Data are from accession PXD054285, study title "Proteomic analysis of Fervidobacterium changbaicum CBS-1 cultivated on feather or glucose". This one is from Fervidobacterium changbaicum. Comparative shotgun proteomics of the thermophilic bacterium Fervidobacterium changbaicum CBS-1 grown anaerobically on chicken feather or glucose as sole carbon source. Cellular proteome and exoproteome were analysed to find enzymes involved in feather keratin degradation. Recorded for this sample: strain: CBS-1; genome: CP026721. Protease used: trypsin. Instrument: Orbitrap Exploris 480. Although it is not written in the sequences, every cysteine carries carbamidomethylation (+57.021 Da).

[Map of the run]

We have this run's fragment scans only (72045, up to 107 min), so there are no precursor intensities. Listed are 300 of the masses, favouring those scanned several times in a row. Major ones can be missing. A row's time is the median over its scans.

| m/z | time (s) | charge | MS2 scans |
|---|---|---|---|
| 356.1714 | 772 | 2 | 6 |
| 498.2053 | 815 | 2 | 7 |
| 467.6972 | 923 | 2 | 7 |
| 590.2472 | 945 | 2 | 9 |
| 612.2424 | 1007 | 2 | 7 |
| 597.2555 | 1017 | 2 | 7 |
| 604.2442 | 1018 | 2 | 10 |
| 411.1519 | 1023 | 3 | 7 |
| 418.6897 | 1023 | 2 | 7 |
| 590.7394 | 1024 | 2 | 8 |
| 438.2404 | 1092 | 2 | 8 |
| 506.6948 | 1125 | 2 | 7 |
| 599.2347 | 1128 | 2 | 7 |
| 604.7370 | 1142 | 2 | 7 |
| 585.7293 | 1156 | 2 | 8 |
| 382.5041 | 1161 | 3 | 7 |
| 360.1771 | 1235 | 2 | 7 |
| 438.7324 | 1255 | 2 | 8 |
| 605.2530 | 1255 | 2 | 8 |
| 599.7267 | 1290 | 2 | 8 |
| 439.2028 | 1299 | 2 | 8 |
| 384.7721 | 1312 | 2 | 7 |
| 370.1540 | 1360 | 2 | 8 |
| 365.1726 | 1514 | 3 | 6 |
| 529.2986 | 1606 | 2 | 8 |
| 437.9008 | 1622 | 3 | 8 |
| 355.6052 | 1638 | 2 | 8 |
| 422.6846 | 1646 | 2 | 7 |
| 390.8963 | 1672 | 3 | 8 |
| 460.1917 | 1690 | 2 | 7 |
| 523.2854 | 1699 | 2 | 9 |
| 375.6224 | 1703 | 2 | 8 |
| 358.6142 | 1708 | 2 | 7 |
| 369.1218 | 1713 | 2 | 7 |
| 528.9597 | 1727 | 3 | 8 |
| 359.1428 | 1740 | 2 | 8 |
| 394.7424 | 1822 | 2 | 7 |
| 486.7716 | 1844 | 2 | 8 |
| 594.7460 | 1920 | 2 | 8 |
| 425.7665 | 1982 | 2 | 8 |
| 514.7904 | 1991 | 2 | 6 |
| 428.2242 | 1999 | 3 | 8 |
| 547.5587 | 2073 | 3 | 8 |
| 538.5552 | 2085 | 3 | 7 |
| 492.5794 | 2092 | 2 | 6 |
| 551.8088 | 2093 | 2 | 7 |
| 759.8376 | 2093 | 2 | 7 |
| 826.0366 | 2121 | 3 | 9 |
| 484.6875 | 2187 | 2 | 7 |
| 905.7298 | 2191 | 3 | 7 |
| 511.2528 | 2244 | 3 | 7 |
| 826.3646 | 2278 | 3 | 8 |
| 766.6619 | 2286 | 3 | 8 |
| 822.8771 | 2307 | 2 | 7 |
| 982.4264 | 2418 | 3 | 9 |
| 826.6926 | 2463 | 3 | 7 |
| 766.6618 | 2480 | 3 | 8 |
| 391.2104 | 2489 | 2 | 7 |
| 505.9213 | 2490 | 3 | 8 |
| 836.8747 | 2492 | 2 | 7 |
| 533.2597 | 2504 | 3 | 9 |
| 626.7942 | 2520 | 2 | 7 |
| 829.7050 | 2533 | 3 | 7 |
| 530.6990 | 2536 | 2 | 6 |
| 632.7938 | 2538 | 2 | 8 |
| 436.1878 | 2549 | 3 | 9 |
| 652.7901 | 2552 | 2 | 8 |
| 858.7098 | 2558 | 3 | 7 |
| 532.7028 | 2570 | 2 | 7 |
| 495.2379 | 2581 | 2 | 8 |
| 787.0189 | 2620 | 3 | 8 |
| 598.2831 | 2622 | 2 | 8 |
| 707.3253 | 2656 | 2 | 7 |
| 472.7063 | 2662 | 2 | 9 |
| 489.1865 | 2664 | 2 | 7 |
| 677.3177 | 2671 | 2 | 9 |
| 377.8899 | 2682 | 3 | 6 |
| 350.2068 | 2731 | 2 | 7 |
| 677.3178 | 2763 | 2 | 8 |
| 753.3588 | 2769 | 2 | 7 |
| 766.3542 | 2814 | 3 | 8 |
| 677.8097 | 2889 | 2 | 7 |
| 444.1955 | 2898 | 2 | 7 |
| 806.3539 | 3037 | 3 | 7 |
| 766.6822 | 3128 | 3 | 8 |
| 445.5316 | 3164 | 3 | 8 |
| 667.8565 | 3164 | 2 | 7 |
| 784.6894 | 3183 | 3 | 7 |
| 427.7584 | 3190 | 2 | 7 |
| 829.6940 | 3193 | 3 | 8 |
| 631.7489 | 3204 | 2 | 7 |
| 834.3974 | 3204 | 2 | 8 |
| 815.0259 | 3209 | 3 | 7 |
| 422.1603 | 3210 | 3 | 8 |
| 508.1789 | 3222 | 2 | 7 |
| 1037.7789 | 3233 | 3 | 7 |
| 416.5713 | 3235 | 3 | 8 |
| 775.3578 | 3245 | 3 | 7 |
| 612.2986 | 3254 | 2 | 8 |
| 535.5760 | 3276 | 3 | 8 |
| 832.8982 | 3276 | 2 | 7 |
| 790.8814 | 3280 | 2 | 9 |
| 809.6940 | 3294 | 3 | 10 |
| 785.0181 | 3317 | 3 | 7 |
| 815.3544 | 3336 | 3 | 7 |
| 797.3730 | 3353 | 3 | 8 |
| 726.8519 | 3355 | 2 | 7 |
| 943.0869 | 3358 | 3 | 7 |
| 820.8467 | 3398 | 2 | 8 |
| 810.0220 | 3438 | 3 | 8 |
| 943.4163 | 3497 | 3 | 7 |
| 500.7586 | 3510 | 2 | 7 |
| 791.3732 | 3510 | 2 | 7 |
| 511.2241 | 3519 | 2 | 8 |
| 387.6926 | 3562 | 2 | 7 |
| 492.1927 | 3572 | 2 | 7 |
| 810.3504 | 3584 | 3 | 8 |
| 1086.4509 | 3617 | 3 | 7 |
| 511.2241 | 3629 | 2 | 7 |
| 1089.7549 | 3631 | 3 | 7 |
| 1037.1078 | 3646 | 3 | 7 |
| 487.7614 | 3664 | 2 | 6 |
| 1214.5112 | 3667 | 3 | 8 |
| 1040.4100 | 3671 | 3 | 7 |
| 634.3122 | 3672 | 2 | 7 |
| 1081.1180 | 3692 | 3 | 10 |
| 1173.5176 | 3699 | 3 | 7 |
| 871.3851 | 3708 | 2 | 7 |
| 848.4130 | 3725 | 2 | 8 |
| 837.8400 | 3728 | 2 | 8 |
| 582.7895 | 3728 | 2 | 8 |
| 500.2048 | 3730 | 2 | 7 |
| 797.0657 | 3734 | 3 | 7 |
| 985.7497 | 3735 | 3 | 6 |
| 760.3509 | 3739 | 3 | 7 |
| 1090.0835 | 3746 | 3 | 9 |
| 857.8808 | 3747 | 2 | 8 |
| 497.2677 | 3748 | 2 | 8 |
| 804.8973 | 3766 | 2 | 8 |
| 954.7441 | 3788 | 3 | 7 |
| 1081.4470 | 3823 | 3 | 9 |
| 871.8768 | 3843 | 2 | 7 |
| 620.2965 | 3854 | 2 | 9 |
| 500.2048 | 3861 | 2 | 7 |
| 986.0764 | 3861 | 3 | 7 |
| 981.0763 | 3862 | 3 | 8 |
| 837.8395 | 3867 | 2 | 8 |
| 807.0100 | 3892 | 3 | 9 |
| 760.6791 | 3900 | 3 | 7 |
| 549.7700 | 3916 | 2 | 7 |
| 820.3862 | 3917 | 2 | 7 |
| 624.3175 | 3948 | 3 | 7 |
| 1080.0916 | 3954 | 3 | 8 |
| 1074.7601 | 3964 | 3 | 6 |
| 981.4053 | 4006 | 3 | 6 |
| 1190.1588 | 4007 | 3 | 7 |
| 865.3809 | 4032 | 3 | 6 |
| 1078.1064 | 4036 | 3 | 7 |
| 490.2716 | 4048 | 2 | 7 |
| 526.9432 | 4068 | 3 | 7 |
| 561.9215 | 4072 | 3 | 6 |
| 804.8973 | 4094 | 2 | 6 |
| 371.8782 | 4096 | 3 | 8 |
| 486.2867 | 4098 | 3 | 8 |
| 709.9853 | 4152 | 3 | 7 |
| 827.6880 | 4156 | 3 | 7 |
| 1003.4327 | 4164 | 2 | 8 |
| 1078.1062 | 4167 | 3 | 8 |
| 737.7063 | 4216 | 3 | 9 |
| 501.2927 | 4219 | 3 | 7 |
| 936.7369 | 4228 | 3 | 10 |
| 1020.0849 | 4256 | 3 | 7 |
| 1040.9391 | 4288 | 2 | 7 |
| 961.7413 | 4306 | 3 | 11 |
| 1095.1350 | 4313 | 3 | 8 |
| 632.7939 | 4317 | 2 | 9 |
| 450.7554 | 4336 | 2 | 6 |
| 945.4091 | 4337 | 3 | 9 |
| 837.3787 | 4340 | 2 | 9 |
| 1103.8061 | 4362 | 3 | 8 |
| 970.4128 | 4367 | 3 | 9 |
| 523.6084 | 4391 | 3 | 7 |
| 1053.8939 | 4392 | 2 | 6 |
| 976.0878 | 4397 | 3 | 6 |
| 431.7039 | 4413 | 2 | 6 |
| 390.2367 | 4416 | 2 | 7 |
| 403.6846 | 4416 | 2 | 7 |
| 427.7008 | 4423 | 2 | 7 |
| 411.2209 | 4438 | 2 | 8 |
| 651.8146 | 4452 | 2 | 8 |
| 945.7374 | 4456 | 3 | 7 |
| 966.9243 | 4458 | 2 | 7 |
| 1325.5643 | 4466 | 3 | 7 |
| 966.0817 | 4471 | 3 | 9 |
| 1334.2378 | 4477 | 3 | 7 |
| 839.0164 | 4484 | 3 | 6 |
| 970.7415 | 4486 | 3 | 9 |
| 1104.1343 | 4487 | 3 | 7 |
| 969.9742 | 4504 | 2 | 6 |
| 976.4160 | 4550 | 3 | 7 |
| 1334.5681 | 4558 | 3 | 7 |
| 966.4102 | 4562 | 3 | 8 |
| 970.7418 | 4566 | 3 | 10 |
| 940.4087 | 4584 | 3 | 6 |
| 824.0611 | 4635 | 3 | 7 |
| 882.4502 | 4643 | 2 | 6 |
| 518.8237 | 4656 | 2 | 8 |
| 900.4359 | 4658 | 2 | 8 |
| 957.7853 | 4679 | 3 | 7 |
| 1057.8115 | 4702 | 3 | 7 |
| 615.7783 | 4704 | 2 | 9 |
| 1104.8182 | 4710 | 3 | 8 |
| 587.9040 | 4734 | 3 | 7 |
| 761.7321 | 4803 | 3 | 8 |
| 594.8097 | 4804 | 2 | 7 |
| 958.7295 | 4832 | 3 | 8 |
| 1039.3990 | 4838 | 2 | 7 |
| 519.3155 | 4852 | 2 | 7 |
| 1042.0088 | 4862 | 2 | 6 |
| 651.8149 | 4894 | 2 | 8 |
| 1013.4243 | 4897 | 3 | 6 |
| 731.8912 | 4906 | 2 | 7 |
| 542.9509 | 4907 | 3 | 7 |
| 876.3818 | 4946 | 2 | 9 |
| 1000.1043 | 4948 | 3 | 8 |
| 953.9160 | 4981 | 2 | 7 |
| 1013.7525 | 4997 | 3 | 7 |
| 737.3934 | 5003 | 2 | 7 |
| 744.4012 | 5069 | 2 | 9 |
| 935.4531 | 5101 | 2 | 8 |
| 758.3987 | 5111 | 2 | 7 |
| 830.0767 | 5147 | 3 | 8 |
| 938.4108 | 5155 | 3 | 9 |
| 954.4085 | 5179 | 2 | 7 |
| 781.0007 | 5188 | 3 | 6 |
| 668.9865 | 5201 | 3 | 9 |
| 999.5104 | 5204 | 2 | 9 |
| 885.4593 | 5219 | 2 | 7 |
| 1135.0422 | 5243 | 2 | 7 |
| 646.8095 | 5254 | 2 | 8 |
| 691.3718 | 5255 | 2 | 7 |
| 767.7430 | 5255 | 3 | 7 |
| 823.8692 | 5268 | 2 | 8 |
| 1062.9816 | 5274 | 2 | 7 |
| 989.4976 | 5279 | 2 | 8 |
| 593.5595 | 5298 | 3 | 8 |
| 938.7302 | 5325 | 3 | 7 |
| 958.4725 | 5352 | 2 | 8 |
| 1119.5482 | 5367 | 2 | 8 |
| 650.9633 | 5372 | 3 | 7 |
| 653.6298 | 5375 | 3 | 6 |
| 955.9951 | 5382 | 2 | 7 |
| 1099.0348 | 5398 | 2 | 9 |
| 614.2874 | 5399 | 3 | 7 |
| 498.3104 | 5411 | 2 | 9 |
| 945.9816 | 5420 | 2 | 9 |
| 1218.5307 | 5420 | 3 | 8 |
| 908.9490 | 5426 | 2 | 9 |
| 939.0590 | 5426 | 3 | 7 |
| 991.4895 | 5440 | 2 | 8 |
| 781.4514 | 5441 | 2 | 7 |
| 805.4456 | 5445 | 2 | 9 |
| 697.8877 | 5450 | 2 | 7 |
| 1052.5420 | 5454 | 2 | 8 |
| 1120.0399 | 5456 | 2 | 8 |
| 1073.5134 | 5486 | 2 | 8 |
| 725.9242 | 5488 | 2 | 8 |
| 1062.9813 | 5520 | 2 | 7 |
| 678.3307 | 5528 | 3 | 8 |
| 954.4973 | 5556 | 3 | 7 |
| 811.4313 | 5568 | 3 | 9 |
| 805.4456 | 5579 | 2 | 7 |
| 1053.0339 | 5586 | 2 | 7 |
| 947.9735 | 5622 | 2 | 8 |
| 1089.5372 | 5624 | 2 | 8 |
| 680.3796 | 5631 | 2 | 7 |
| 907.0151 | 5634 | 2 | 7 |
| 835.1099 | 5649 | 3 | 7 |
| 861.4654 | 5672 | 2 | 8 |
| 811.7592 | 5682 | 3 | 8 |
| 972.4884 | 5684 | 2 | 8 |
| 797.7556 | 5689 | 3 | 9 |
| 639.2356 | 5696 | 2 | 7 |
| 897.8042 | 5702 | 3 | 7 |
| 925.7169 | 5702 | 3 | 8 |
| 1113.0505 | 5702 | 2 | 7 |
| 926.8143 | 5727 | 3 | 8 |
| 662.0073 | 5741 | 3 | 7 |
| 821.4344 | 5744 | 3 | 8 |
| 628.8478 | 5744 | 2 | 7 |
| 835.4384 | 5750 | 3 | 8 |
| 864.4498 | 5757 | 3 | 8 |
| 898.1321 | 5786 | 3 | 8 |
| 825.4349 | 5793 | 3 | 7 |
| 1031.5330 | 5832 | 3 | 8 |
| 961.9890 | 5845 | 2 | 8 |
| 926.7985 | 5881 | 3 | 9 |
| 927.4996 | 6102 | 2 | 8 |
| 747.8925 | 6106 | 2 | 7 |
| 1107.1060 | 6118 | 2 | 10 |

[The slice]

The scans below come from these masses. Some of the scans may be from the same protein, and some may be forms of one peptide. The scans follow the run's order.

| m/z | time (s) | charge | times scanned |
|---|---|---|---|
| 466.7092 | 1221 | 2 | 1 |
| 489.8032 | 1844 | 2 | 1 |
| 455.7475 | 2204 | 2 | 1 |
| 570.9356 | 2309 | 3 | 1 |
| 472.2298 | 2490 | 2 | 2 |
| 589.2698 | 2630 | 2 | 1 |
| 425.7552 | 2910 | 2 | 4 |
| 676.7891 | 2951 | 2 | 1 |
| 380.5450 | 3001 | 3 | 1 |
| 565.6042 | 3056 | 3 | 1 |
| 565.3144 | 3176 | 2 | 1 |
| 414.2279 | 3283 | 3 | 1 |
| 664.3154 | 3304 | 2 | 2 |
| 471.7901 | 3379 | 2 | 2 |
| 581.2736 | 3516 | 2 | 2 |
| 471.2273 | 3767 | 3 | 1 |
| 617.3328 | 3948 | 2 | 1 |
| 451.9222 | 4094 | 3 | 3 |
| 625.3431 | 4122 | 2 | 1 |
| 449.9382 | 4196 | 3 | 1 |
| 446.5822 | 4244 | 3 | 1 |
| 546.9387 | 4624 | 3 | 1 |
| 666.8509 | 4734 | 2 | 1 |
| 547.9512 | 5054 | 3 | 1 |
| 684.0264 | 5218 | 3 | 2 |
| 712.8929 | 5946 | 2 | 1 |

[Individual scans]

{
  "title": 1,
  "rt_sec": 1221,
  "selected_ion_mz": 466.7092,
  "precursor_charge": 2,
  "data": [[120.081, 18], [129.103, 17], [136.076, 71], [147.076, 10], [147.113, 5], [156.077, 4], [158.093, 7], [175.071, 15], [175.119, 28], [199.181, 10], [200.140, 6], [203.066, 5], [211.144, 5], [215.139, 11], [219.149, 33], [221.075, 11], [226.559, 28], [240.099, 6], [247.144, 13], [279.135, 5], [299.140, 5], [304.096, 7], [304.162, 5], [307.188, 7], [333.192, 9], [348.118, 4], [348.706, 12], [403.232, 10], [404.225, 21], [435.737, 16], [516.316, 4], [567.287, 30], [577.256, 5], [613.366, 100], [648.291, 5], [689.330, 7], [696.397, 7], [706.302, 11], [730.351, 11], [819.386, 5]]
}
Call: DSYYAGTR [very high]
Protein: HD domain-containing protein (CBS1_04845, A0ABX5QSN6)
Peak identities: 136.076: Imm-Y, 158.093: y1-NH3, 175.071: a2, 175.119: y1, 203.066: b2, 333.192: y3, 348.118: b3-H2O, 404.225: y4, 567.287: y5, 730.351: y6

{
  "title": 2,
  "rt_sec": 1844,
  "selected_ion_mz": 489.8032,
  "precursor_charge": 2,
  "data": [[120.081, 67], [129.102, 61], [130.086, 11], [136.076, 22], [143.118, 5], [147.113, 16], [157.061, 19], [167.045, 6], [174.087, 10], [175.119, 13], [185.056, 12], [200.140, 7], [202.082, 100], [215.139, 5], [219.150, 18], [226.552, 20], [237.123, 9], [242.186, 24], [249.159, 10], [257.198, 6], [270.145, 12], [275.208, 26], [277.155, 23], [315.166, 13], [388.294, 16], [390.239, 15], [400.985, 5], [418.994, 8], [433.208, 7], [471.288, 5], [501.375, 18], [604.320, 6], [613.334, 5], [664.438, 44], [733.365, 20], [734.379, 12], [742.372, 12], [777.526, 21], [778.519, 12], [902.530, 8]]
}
Call: SNIYILKK [moderate] or SNIYIIKK [very low]
Protein: HD domain-containing protein (CBS1_04845, A0ABX5QSN6)
Peak identities for the first candidate: 129.102: y1-H2O, 130.086: y1-NH3, 136.076: Imm-Y, 147.113: y1, 174.087: a2, 185.056: b2-NH3, 202.082: b2, 242.186: LK internal, 249.159: IY-CO internal, 257.198: y2-H2O, 275.208: y2, 277.155: IY internal, 315.166: b3, 388.294: y3, 390.239: IYI internal, 501.375: y4, 664.438: y5, 777.526: y6

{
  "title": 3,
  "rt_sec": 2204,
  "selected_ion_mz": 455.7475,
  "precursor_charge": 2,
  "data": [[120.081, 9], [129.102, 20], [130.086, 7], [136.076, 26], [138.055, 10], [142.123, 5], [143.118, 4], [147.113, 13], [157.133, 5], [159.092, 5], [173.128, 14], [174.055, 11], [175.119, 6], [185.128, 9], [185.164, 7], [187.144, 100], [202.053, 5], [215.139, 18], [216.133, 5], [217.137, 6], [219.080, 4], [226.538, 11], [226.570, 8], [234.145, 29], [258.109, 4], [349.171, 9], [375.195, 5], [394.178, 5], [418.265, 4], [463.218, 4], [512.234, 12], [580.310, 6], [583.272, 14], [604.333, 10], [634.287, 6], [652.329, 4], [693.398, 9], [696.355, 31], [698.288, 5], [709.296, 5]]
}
Call: TILAYDSK [very high]
Protein: HD domain-containing protein (CBS1_04845, A0ABX5QSN6)
Peak identities: 129.102: y1-H2O, 130.086: y1-NH3, 136.076: Imm-Y, 147.113: y1, 157.133: LA-CO internal, 185.128: LA internal, 187.144: a2, 215.139: b2, 216.133: y2-H2O, 234.145: y2, 349.171: y3, 463.218: LAYD internal, 512.234: y4, 583.272: y5, 696.355: y6

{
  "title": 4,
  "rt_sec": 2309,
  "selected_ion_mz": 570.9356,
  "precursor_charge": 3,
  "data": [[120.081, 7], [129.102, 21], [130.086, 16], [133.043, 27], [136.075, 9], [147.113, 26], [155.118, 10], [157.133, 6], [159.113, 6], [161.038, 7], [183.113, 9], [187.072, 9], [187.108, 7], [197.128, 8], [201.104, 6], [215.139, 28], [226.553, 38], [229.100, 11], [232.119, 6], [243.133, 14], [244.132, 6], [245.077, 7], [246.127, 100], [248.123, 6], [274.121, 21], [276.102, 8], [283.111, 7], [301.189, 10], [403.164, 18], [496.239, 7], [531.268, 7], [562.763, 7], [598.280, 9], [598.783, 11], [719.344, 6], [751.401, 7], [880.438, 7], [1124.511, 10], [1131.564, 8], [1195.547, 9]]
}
Call: CLEIADEEDM(+15.99)KTIK [very high]
Protein: HD domain-containing protein (CBS1_04845, A0ABX5QSN6)
Peak identities: 129.102: y1-H2O, 130.086: y1-NH3, 133.043: a1, 147.113: y1, 187.072: AD internal, 197.128: TI-H2O internal, 215.139: TI internal, 243.133: LE internal, 245.077: DE internal, 246.127: a2, 274.121: b2, 403.164: b3, 496.239: y8-H2O++, 562.763: y9++, 598.280: y10++, 598.783: y10++ isotope, 719.344: y12++, 751.401: y6, 880.438: y7, 1124.511: y9, 1195.547: y10

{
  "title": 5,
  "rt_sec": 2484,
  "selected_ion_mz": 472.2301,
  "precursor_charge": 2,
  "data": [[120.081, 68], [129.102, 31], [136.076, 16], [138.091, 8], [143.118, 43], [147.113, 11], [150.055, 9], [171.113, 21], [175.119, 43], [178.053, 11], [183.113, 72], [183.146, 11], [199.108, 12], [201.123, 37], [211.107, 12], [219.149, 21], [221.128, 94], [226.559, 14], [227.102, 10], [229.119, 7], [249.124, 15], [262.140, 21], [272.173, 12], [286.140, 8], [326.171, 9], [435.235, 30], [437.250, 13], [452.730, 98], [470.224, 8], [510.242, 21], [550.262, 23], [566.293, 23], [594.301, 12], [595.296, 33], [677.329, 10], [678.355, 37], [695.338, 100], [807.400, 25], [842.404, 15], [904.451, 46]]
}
Call: TFEEYVR [high]
Protein: HD domain-containing protein (CBS1_04845, A0ABX5QSN6)
Peak identities: 120.081: Imm-F, 136.076: Imm-Y, 175.119: y1, 221.128: a2, 249.124: b2, 437.250: y3, 566.293: y4, 677.329: y5-H2O, 695.338: y5, 842.404: y6

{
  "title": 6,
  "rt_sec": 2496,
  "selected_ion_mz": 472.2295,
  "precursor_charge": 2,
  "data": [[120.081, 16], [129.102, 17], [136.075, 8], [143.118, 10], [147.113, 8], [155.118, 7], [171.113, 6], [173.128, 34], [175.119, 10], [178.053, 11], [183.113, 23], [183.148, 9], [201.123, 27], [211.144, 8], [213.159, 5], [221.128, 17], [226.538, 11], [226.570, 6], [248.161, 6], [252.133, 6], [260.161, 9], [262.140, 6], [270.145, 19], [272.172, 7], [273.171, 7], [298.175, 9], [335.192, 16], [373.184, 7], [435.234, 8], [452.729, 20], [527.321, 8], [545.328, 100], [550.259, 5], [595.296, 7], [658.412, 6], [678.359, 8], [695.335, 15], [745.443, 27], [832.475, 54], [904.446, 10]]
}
Call: TFEDYLR [very low] or TFEEYVR [very low]
Peak identities for the first candidate: 120.081: Imm-F, 136.075: Imm-Y, 175.119: y1, 221.128: a2, 695.335: y5

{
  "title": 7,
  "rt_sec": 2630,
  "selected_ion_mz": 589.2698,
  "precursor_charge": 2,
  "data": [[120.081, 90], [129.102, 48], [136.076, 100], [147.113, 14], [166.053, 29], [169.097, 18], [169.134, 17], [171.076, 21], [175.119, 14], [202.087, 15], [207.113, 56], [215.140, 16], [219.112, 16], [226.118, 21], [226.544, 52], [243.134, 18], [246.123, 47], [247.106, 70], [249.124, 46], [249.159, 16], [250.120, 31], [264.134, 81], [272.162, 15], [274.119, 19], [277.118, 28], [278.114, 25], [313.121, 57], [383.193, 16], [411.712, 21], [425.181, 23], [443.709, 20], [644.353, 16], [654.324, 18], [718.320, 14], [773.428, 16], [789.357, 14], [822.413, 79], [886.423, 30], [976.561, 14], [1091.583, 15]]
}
Call: QYPAYNFM(+15.99)K [very high]
Protein: HD domain-containing protein (CBS1_04845, A0ABX5QSN6)
Peak identities: 120.081: Imm-F, 129.102: y1-H2O, 136.076: Imm-Y, 147.113: y1, 264.134: a2, 274.119: b2-H2O, 277.118: y2-NH3, 411.712: y7-CH4SO++, 425.181: YNF internal, 443.709: y7++, 654.324: y5-CH4SO, 718.320: y5, 789.357: y6, 822.413: y7-CH4SO

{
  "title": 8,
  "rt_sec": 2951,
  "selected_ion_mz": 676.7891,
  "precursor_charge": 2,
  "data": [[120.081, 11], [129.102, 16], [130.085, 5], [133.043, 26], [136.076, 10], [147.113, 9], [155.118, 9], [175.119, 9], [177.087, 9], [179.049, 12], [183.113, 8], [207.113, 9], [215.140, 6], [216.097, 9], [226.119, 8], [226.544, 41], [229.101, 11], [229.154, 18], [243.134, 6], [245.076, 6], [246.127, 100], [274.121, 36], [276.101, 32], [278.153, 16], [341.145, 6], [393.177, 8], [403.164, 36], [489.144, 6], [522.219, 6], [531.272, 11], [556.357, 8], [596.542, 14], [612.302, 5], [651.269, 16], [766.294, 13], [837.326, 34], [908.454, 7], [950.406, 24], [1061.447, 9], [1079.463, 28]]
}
Compared with scan 4, the neutral mass is about 358.22 Da lighter. The peaks in common include that scan's b2, b3 and y1. Shifted by that mass: scan 4's y6 to 393.177 (y3 here), y7 to 522.219 (y4 here), y9 to 766.294 (y6 here), y10 to 837.326 (y7 here).
Call: CLEIADEEDMK [very high]
Protein: HD domain-containing protein (CBS1_04845, A0ABX5QSN6)
Peak identities: 129.102: y1-H2O, 130.085: y1-NH3, 133.043: a1, 147.113: y1, 215.140: LE-CO internal, 243.134: LE internal, 245.076: DE internal, 246.127: a2, 274.121: b2, 278.153: y2, 393.177: y3, 403.164: b3, 489.144: DEED internal, 522.219: y4, 651.269: y5, 766.294: y6, 837.326: y7, 950.406: y8, 1061.447: y9-H2O, 1079.463: y9

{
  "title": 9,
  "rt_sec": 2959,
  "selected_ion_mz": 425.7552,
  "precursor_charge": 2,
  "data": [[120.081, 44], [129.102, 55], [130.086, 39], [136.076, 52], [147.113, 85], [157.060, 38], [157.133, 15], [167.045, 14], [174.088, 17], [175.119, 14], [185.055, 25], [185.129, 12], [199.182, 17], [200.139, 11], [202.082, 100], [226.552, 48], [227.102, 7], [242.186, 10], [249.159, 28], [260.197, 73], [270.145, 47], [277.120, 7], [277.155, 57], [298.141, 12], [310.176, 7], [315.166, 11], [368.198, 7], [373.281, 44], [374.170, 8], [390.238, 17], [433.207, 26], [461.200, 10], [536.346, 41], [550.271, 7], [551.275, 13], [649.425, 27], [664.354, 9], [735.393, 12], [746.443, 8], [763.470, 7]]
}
Call: SNIYILK [moderate] or SNIYIIK [very low]
Protein: HD domain-containing protein (CBS1_04845, A0ABX5QSN6)
Peak identities for the first candidate: 129.102: y1-H2O, 130.086: y1-NH3, 136.076: Imm-Y, 147.113: y1, 174.088: a2, 185.055: b2-NH3, 202.082: b2, 242.186: y2-H2O, 249.159: IY-CO internal, 260.197: y2, 277.155: IY internal, 298.141: b3-NH3, 315.166: b3, 373.281: y3, 390.238: IYI internal, 461.200: b4-NH3, 536.346: y4, 649.425: y5, 746.443: y6-NH3, 763.470: y6

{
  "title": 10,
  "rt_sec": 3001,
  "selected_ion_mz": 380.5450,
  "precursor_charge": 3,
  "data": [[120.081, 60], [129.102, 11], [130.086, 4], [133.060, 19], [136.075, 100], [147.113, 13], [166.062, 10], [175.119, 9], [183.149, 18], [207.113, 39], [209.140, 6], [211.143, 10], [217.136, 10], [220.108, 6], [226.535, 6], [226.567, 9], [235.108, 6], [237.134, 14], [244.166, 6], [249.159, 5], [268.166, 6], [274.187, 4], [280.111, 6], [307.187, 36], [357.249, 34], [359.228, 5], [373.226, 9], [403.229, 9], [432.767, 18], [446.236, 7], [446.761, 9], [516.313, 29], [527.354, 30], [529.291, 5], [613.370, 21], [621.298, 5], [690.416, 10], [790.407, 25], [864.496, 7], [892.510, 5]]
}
Call: IVHPEEFLR [very low]
Protein: HD domain-containing protein (CBS1_04845, A0ABX5QSN6), if the peptide is right
Peak identities: 120.081: Imm-F, 175.119: y1, 790.407: y6

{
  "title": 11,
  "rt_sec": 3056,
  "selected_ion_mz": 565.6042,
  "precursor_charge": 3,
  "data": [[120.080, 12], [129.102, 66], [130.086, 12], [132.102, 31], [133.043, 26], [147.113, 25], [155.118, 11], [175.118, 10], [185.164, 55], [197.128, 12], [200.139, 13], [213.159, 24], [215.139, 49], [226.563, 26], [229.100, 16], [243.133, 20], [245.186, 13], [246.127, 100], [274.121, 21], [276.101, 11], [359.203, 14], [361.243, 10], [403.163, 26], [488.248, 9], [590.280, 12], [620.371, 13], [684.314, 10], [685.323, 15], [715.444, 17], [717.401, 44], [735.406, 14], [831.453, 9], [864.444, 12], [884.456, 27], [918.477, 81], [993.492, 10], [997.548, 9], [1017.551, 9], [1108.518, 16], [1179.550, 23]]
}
Relative to scan 4, this peptide measures about 15.99 Da lighter. The peaks in common include scan 4's b2, b3 and y1. Shifted by that mass, divided by the ion's charge: that scan's y6 to 735.406, y7 to 864.444, y9 to 1108.518, y10 to 1179.550, y10++ to 590.280.
Call: CLEIADEEDMKTIK [very high]
Protein: HD domain-containing protein (CBS1_04845, A0ABX5QSN6)
Peak identities: 129.102: y1-H2O, 130.086: y1-NH3, 133.043: a1, 147.113: y1, 197.128: TI-H2O internal, 215.139: TI internal, 243.133: LE internal, 246.127: a2, 274.121: b2, 359.203: y6-H2O++, 361.243: y3, 403.163: b3, 488.248: y8-H2O++, 590.280: y10++, 620.371: y5, 717.401: y6-H2O, 735.406: y6, 864.444: y7, 993.492: y8, 1108.518: y9, 1179.550: y10

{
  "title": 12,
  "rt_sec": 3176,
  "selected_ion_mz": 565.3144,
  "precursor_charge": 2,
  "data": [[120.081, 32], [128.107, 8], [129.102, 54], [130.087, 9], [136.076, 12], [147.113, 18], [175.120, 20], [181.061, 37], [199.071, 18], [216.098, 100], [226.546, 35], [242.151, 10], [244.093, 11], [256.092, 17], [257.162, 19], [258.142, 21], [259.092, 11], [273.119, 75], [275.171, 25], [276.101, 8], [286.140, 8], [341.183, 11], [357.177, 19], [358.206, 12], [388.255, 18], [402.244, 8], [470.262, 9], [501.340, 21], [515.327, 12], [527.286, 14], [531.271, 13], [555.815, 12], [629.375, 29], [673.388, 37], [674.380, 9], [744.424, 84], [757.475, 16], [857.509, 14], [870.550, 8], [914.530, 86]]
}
Call: SQGIAGDLLQK [very high]
Protein: HD domain-containing protein (CBS1_04845, A0ABX5QSN6)
Peak identities: 129.102: y1-H2O, 130.087: y1-NH3, 147.113: y1, 199.071: b2-NH3, 216.098: b2, 242.151: LQ internal, 244.093: AGD internal, 256.092: b3-NH3, 257.162: y2-H2O, 258.142: y2-NH3, 273.119: b3, 275.171: y2, 286.140: GDL internal, 357.177: IAGD internal, 388.255: y3, 470.262: DLLQ internal, 501.340: y4, 673.388: y6, 744.424: y7, 857.509: y8, 914.530: y9

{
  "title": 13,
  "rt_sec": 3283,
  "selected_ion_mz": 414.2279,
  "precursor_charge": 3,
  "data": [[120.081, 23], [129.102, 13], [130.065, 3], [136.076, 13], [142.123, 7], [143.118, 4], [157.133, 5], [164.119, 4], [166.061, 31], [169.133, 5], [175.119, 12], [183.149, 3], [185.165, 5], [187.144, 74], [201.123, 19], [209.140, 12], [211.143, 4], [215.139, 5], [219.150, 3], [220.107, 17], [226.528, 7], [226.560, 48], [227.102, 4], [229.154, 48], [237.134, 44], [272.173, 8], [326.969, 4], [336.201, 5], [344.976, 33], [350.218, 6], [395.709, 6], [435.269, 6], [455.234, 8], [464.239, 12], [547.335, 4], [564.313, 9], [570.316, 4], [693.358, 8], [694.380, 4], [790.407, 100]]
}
Call: TIVHPEEFLR [very high]
Protein: HD domain-containing protein (CBS1_04845, A0ABX5QSN6)
Peak identities: 120.081: Imm-F, 175.119: y1, 187.144: a2, 209.140: VH-CO internal, 215.139: b2, 227.102: PE internal, 237.134: VH internal, 350.218: IVH internal, 395.709: y6++, 435.269: y3, 455.234: y7-H2O++, 464.239: y7++, 564.313: y4, 570.316: y9++, 693.358: y5, 790.407: y6

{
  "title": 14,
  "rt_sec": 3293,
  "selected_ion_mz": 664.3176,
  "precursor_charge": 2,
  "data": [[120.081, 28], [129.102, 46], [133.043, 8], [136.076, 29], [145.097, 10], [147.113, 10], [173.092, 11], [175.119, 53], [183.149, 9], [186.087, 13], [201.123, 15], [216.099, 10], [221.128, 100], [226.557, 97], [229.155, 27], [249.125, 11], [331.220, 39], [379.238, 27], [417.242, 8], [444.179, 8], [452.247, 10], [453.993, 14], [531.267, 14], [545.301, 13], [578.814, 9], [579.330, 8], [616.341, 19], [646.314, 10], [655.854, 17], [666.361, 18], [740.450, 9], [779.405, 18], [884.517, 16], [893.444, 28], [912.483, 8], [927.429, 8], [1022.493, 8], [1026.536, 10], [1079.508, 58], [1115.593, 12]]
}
Call: TFGENYAQELR [very high]
Protein: Pyridoxal phosphate homeostasis protein (CBS1_00800, A0ABX5QPX0)
Peak identities: 120.081: Imm-F, 136.076: Imm-Y, 175.119: y1, 221.128: a2, 249.125: b2, 417.242: y3, 545.301: y4, 616.341: y5, 779.405: y6, 893.444: y7, 1022.493: y8, 1079.508: y9

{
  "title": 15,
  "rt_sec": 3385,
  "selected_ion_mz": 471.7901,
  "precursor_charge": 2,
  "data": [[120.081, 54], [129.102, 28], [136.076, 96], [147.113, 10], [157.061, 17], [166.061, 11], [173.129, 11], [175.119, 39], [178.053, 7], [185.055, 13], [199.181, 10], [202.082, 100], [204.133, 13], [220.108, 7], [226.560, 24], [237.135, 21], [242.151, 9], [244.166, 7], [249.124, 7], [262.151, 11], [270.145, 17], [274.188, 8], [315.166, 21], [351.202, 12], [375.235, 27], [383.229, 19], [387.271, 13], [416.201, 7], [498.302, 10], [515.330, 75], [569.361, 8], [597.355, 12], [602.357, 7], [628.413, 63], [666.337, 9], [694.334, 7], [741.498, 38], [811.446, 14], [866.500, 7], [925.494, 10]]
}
Call: SNLIQIVR [very high]
Protein: HD domain-containing protein (CBS1_04845, A0ABX5QSN6)
Peak identities: 175.119: y1, 185.055: b2-NH3, 202.082: b2, 242.151: IQ internal, 274.188: y2, 315.166: b3, 387.271: y3, 498.302: y4-NH3, 515.330: y4, 628.413: y5, 741.498: y6

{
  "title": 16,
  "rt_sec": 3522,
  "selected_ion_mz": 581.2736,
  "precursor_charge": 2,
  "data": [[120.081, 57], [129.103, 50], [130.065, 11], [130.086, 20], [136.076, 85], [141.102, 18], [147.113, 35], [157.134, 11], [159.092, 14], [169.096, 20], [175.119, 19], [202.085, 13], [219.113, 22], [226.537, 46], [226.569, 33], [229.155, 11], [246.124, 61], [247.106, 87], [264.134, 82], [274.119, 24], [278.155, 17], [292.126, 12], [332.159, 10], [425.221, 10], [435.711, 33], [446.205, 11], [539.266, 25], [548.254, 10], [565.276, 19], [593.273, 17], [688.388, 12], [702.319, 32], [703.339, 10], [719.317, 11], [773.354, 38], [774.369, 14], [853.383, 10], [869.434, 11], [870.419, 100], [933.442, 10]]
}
Compared with scan 7, the neutral mass is about 15.99 Da lighter. Recurring here: scan 7's y1. Moved by the same mass, divided by the ion's charge: that scan's y5 to 702.319, y6 to 773.354, y7++ to 435.711.
Call: QYPAYNFMK [very high]
Protein: HD domain-containing protein (CBS1_04845, A0ABX5QSN6)
Peak identities: 120.081: Imm-F, 129.103: y1-H2O, 130.086: y1-NH3, 136.076: Imm-Y, 141.102: PA-CO internal, 147.113: y1, 169.096: PA internal, 264.134: a2, 274.119: b2-H2O, 278.155: y2, 292.126: b2, 332.159: YPA internal, 425.221: y3, 435.711: y7++, 446.205: PAYN internal, 539.266: y4, 593.273: PAYNF internal, 702.319: y5, 719.317: b6-H2O, 773.354: y6, 853.383: y7-NH3, 870.419: y7

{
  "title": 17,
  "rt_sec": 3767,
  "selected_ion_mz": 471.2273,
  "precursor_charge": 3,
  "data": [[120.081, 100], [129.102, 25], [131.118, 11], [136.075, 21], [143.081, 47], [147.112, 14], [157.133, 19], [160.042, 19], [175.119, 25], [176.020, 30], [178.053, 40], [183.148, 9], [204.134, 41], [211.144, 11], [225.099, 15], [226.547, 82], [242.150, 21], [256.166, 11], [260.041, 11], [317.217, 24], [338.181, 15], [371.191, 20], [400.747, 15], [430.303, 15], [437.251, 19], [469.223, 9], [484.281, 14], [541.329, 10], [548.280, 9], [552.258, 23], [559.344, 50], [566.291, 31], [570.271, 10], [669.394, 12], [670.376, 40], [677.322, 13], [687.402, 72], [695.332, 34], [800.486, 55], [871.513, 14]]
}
Against scan 5, this peptide measures about 468.21 Da heavier. The peaks in common include that scan's y1, y3, y4 and y5.
Call: HSLMTFEEYVR [very high]
Protein: HD domain-containing protein (CBS1_04845, A0ABX5QSN6)
Peak identities: 120.081: Imm-F, 136.075: Imm-Y, 175.119: y1, 225.099: b2, 338.181: b3, 437.251: y3, 469.223: b4, 548.280: y4-H2O, 552.258: b5-H2O, 566.291: y4, 570.271: b5, 677.322: y5-H2O, 695.332: y5

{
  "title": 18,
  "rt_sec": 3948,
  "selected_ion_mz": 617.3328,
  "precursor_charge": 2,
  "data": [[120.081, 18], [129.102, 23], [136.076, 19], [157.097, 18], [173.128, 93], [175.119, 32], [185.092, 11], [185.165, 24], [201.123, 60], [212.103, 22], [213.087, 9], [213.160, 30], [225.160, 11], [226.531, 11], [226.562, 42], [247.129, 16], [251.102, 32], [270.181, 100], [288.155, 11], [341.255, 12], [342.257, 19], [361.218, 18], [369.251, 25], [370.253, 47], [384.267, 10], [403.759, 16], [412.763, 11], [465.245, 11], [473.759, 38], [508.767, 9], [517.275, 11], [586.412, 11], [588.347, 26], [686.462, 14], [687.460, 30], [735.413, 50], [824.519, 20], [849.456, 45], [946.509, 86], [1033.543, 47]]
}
Call: SLSPNFNLSVR [very high]
Protein: ROK family transcriptional regulator (CBS1_00245, A0ABX5QPI0)
Peak identities: 120.081: Imm-F, 157.097: SP-CO internal, 173.128: a2, 175.119: y1, 185.092: SP internal, 201.123: b2, 212.103: PN internal, 288.155: b3, 361.218: y3, 465.245: y8-NH3++, 473.759: y8++, 508.767: y9-NH3++, 517.275: y9++, 588.347: y5, 735.413: y6, 849.456: y7, 946.509: y8, 1033.543: y9

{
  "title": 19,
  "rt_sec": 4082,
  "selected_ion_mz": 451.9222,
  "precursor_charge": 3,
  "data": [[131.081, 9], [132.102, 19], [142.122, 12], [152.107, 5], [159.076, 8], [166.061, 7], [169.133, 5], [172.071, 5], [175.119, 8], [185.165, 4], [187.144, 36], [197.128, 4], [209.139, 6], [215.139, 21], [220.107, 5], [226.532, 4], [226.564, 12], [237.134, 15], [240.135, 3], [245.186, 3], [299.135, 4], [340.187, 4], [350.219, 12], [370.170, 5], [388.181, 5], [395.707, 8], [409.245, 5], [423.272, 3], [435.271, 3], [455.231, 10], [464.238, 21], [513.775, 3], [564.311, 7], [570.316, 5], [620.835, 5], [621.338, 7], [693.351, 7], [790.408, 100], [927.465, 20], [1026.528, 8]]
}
Relative to scan 13, this peptide measures about 113.08 Da heavier. The peaks in common include scan 13's y1, y3, y4, y5, y6, y6++, y7++ and y9++.
Call: LTIVHPEEFLR [very high]
Protein: HD domain-containing protein (CBS1_04845, A0ABX5QSN6)
Peak identities: 175.119: y1, 187.144: a2, 197.128: b2-H2O, 209.139: VH-CO internal, 215.139: b2, 237.134: VH internal, 350.219: IVH internal, 395.707: y6++, 435.271: y3, 455.231: y7-H2O++, 464.238: y7++, 513.775: y8++, 564.311: y4, 570.316: y9++, 620.835: y10++, 621.338: y10++ isotope, 693.351: y5, 790.408: y6, 927.465: y7, 1026.528: y8

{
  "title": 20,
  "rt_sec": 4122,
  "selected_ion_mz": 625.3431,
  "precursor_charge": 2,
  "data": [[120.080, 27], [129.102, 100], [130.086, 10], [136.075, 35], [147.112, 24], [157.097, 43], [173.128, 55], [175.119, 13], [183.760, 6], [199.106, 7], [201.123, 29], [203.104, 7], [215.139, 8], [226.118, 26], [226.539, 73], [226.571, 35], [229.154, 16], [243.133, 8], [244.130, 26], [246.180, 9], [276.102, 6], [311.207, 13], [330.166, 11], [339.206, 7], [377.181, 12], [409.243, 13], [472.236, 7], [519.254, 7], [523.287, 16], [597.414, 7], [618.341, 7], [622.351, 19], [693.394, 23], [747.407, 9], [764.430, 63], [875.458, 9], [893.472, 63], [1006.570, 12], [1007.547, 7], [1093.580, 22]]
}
Call: GVSLEAAVNYVK [very high]
Protein: ROK family transcriptional regulator (CBS1_00245, A0ABX5QPI0)
Peak identities: 129.102: a2, 130.086: y1-NH3, 136.075: Imm-Y, 147.112: y1, 157.097: b2, 173.128: SL-CO internal, 201.123: SL internal, 215.139: LE-CO internal, 226.118: b3-H2O, 229.154: y2-NH3, 243.133: LE internal, 244.130: b3, 246.180: y2, 330.166: SLE internal, 339.206: b4-H2O, 377.181: VNY internal, 409.243: y3, 523.287: y4, 622.351: y5, 693.394: y6, 747.407: y7-NH3, 764.430: y7, 875.458: y8-H2O, 893.472: y8, 1006.570: y9, 1093.580: y10

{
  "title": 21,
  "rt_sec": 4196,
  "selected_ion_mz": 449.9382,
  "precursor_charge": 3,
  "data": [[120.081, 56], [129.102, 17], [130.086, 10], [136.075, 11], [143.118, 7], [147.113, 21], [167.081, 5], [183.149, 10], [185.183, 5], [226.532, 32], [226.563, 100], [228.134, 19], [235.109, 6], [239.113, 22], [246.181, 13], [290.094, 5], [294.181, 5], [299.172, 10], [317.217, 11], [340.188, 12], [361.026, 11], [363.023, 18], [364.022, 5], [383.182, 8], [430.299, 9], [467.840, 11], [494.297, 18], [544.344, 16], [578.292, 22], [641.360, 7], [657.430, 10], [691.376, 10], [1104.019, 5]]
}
Call: THPIELLNLAVK [very high]
Protein: Pyridoxal phosphate homeostasis protein (CBS1_00800, A0ABX5QPX0)
Peak identities: 129.102: y1-H2O, 130.086: y1-NH3, 147.113: y1, 239.113: b2, 246.181: y2, 299.172: NLA internal, 317.217: y3, 340.188: PIE internal, 430.299: y4, 544.344: y5, 578.292: b5, 657.430: y6, 691.376: b6

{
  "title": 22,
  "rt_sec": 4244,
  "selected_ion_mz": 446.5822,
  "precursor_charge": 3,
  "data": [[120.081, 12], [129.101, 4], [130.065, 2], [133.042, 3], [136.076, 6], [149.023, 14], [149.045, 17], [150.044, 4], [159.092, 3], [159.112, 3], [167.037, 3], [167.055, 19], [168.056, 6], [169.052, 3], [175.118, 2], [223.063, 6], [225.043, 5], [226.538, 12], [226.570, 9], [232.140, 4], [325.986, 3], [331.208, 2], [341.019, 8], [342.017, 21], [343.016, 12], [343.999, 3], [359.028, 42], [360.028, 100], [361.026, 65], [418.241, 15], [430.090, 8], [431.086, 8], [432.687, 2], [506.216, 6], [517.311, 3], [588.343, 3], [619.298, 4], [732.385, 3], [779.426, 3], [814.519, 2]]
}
Call: EAWHILAVSVGR [high]
Protein: ROK family transcriptional regulator (CBS1_00245, A0ABX5QPI0)
Peak identities: 159.092: Imm-W, 175.118: y1, 232.140: y2, 331.208: y3, 418.241: y4, 506.216: b4-H2O, 517.311: y5, 588.343: y6, 619.298: b5-H2O, 732.385: b6-H2O, 814.519: y8

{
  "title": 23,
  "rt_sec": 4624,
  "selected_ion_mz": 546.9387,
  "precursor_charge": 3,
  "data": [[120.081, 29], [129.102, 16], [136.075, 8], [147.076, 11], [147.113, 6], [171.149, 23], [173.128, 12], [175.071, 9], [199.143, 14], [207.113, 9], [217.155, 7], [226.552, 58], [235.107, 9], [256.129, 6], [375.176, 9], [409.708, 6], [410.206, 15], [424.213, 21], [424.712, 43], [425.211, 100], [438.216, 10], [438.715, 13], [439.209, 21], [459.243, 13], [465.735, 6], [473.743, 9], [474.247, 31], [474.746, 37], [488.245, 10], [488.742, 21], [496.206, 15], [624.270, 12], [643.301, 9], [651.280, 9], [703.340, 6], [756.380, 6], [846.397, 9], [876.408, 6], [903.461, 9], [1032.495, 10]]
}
Call: SSVSFVEFITHEEK [high]
Protein: ROK family transcriptional regulator (CBS1_00245, A0ABX5QPI0)
Peak identities: 120.081: Imm-F, 129.102: y1-H2O, 147.076: a2, 147.113: y1, 175.071: b2, 256.129: b3-H2O, 643.301: y5, 756.380: y6, 903.461: y7, 1032.495: y8

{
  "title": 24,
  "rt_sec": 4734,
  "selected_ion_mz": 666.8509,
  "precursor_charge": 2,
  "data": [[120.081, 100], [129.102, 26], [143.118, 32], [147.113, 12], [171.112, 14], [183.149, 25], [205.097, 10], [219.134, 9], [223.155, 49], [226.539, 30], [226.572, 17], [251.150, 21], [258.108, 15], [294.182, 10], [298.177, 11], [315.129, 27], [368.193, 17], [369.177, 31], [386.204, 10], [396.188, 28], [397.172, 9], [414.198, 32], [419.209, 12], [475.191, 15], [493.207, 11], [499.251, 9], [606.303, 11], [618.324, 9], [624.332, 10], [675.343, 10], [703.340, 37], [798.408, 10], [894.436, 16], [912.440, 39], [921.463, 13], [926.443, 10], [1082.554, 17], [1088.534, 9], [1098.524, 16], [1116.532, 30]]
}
Call: HILGNFDEIFK [very high]
Protein: HD domain-containing protein (CBS1_04845, A0ABX5QSN6)
Peak identities: 120.081: Imm-F, 129.102: y1-H2O, 147.113: y1, 223.155: a2, 251.150: b2, 294.182: y2, 798.408: y6, 894.436: y7-H2O, 912.440: y7, 926.443: b8, 1082.554: y9

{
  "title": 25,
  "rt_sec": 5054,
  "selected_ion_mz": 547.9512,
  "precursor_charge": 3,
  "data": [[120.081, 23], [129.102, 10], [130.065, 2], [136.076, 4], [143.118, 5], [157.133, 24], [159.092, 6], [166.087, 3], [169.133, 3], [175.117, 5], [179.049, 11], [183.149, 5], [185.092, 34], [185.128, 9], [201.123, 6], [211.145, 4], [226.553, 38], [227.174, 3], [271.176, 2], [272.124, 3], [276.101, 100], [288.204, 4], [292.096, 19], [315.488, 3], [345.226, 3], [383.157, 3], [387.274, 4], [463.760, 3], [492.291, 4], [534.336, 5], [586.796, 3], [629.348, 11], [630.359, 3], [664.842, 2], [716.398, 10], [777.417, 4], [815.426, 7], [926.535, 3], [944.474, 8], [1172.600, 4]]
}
Call: ALEGVDIEWHFIGR [very high]
Protein: Pyridoxal phosphate homeostasis protein (CBS1_00800, A0ABX5QPX0)
Peak identities: 120.081: Imm-F, 157.133: a2, 159.092: Imm-W, 175.117: y1, 185.128: b2, 272.124: GVD internal, 345.226: y3, 492.291: y4, 586.796: y9++, 629.348: y5, 664.842: y11++, 815.426: y6, 944.474: y7, 1172.600: y9

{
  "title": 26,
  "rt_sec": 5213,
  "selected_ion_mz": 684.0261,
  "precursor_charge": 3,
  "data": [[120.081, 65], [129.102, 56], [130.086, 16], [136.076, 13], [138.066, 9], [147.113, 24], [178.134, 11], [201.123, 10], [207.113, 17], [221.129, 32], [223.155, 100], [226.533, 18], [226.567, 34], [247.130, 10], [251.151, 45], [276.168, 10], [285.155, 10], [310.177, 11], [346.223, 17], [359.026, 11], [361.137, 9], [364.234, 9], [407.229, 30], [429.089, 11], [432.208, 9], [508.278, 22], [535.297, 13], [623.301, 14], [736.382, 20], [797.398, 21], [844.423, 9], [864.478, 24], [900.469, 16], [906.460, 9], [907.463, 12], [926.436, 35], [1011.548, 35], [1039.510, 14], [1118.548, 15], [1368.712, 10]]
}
Relative to scan 24, the neutral mass is about 717.37 Da heavier. Shared peaks include scan 24's b2, b8 and y1. Shifted by that mass: scan 24's y2 to 1011.548 (y8 here).
Call: HILGNFDEIFKIDTPYK [very high]
Protein: HD domain-containing protein (CBS1_04845, A0ABX5QSN6)
Peak identities: 120.081: Imm-F, 129.102: y1-H2O, 130.086: y1-NH3, 136.076: Imm-Y, 147.113: y1, 223.155: a2, 251.151: b2, 276.168: FK internal, 285.155: LGN internal, 310.177: y2, 346.223: b3-H2O, 364.234: b3, 407.229: y3, 508.278: y4, 535.297: b5, 623.301: y5, 736.382: y6, 797.398: b7, 864.478: y7, 900.469: y15++, 926.436: b8, 1011.548: y8, 1039.510: b9, 1368.712: y11

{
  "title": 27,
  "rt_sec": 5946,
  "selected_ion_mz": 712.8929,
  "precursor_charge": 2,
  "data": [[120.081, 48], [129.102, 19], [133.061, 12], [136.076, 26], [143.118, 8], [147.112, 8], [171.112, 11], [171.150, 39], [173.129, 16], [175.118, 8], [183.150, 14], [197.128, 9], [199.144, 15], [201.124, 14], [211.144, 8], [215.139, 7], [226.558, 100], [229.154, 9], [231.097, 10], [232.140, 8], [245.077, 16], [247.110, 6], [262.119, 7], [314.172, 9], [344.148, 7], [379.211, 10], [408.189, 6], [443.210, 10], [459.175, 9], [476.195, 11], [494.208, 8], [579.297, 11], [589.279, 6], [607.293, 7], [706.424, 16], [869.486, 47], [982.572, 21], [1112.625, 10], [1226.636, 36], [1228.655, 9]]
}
Call: VVDEIYTILFGR [very high]
Protein: HD domain-containing protein (CBS1_04845, A0ABX5QSN6)
Peak identities: 120.081: Imm-F, 136.076: Imm-Y, 171.150: a2, 175.118: y1, 197.128: TI-H2O internal, 199.144: b2, 215.139: TI internal, 232.140: y2, 245.077: DE internal, 314.172: b3, 379.211: y3, 443.210: b4, 706.424: y6, 869.486: y7, 982.572: y8, 1226.636: y10

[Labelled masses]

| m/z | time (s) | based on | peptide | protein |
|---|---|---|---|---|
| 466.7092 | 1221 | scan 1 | DSYYAGTR | HD domain-containing protein (A0ABX5QSN6) |
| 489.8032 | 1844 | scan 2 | SNIYILKK (I or L uncertain) | HD domain-containing protein (A0ABX5QSN6) |
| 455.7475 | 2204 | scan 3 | TILAYDSK | HD domain-containing protein (A0ABX5QSN6) |
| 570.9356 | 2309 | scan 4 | CLEIADEEDM(+15.99)KTIK | HD domain-containing protein (A0ABX5QSN6) |
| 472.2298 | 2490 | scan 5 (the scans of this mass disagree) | TFEEYVR | HD domain-containing protein (A0ABX5QSN6) |
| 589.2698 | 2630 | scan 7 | QYPAYNFM(+15.99)K | HD domain-containing protein (A0ABX5QSN6) |
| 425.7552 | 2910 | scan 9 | SNIYILK (I or L uncertain) | HD domain-containing protein (A0ABX5QSN6) |
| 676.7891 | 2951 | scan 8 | CLEIADEEDMK | HD domain-containing protein (A0ABX5QSN6) |
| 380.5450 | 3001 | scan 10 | IVHPEEFLR (only a guess) | HD domain-containing protein (A0ABX5QSN6), if the peptide is right |
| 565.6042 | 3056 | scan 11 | CLEIADEEDMKTIK | HD domain-containing protein (A0ABX5QSN6) |
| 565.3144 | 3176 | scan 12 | SQGIAGDLLQK | HD domain-containing protein (A0ABX5QSN6) |
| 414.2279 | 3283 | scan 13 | TIVHPEEFLR | HD domain-containing protein (A0ABX5QSN6) |
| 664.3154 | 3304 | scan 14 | TFGENYAQELR | Pyridoxal phosphate homeostasis protein (A0ABX5QPX0) |
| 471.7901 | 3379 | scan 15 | SNLIQIVR | HD domain-containing protein (A0ABX5QSN6) |
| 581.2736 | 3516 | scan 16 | QYPAYNFMK | HD domain-containing protein (A0ABX5QSN6) |
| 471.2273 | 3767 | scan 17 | HSLMTFEEYVR | HD domain-containing protein (A0ABX5QSN6) |
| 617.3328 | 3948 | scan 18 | SLSPNFNLSVR | ROK family transcriptional regulator (A0ABX5QPI0) |
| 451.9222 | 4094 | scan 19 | LTIVHPEEFLR | HD domain-containing protein (A0ABX5QSN6) |
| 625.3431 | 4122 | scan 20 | GVSLEAAVNYVK | ROK family transcriptional regulator (A0ABX5QPI0) |
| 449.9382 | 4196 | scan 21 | THPIELLNLAVK | Pyridoxal phosphate homeostasis protein (A0ABX5QPX0) |
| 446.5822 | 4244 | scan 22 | EAWHILAVSVGR | ROK family transcriptional regulator (A0ABX5QPI0) |
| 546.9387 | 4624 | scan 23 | SSVSFVEFITHEEK | ROK family transcriptional regulator (A0ABX5QPI0) |
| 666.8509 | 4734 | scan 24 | HILGNFDEIFK | HD domain-containing protein (A0ABX5QSN6) |
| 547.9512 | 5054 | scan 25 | ALEGVDIEWHFIGR | Pyridoxal phosphate homeostasis protein (A0ABX5QPX0) |
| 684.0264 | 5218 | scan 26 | HILGNFDEIFKIDTPYK | HD domain-containing protein (A0ABX5QSN6) |
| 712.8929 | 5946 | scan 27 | VVDEIYTILFGR | HD domain-containing protein (A0ABX5QSN6) |

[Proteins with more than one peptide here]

- Scans 1, 2, 3, 4, 5, 7, 8, 9, 11, 12, 13, 15, 16, 17, 19, 24, 26 and 27: 16 peptides of HD domain-containing protein (CBS1_04845, A0ABX5QSN6). These scans cover residues 201-208, 231-250, 375-385 and 393-470 of its 498 residues. Scan 10 may belong here too.
- Scans 14, 21 and 25: 3 peptides of Pyridoxal phosphate homeostasis protein (CBS1_00800, A0ABX5QPX0). These scans cover residues 40-51, 56-66 and 71-84 of its 232 residues.
- Scans 18, 20, 22 and 23: 4 peptides of ROK family transcriptional regulator (CBS1_00245, A0ABX5QPI0). These scans cover residues 65-76, 250-263, 330-340 and 351-362 of its 371 residues.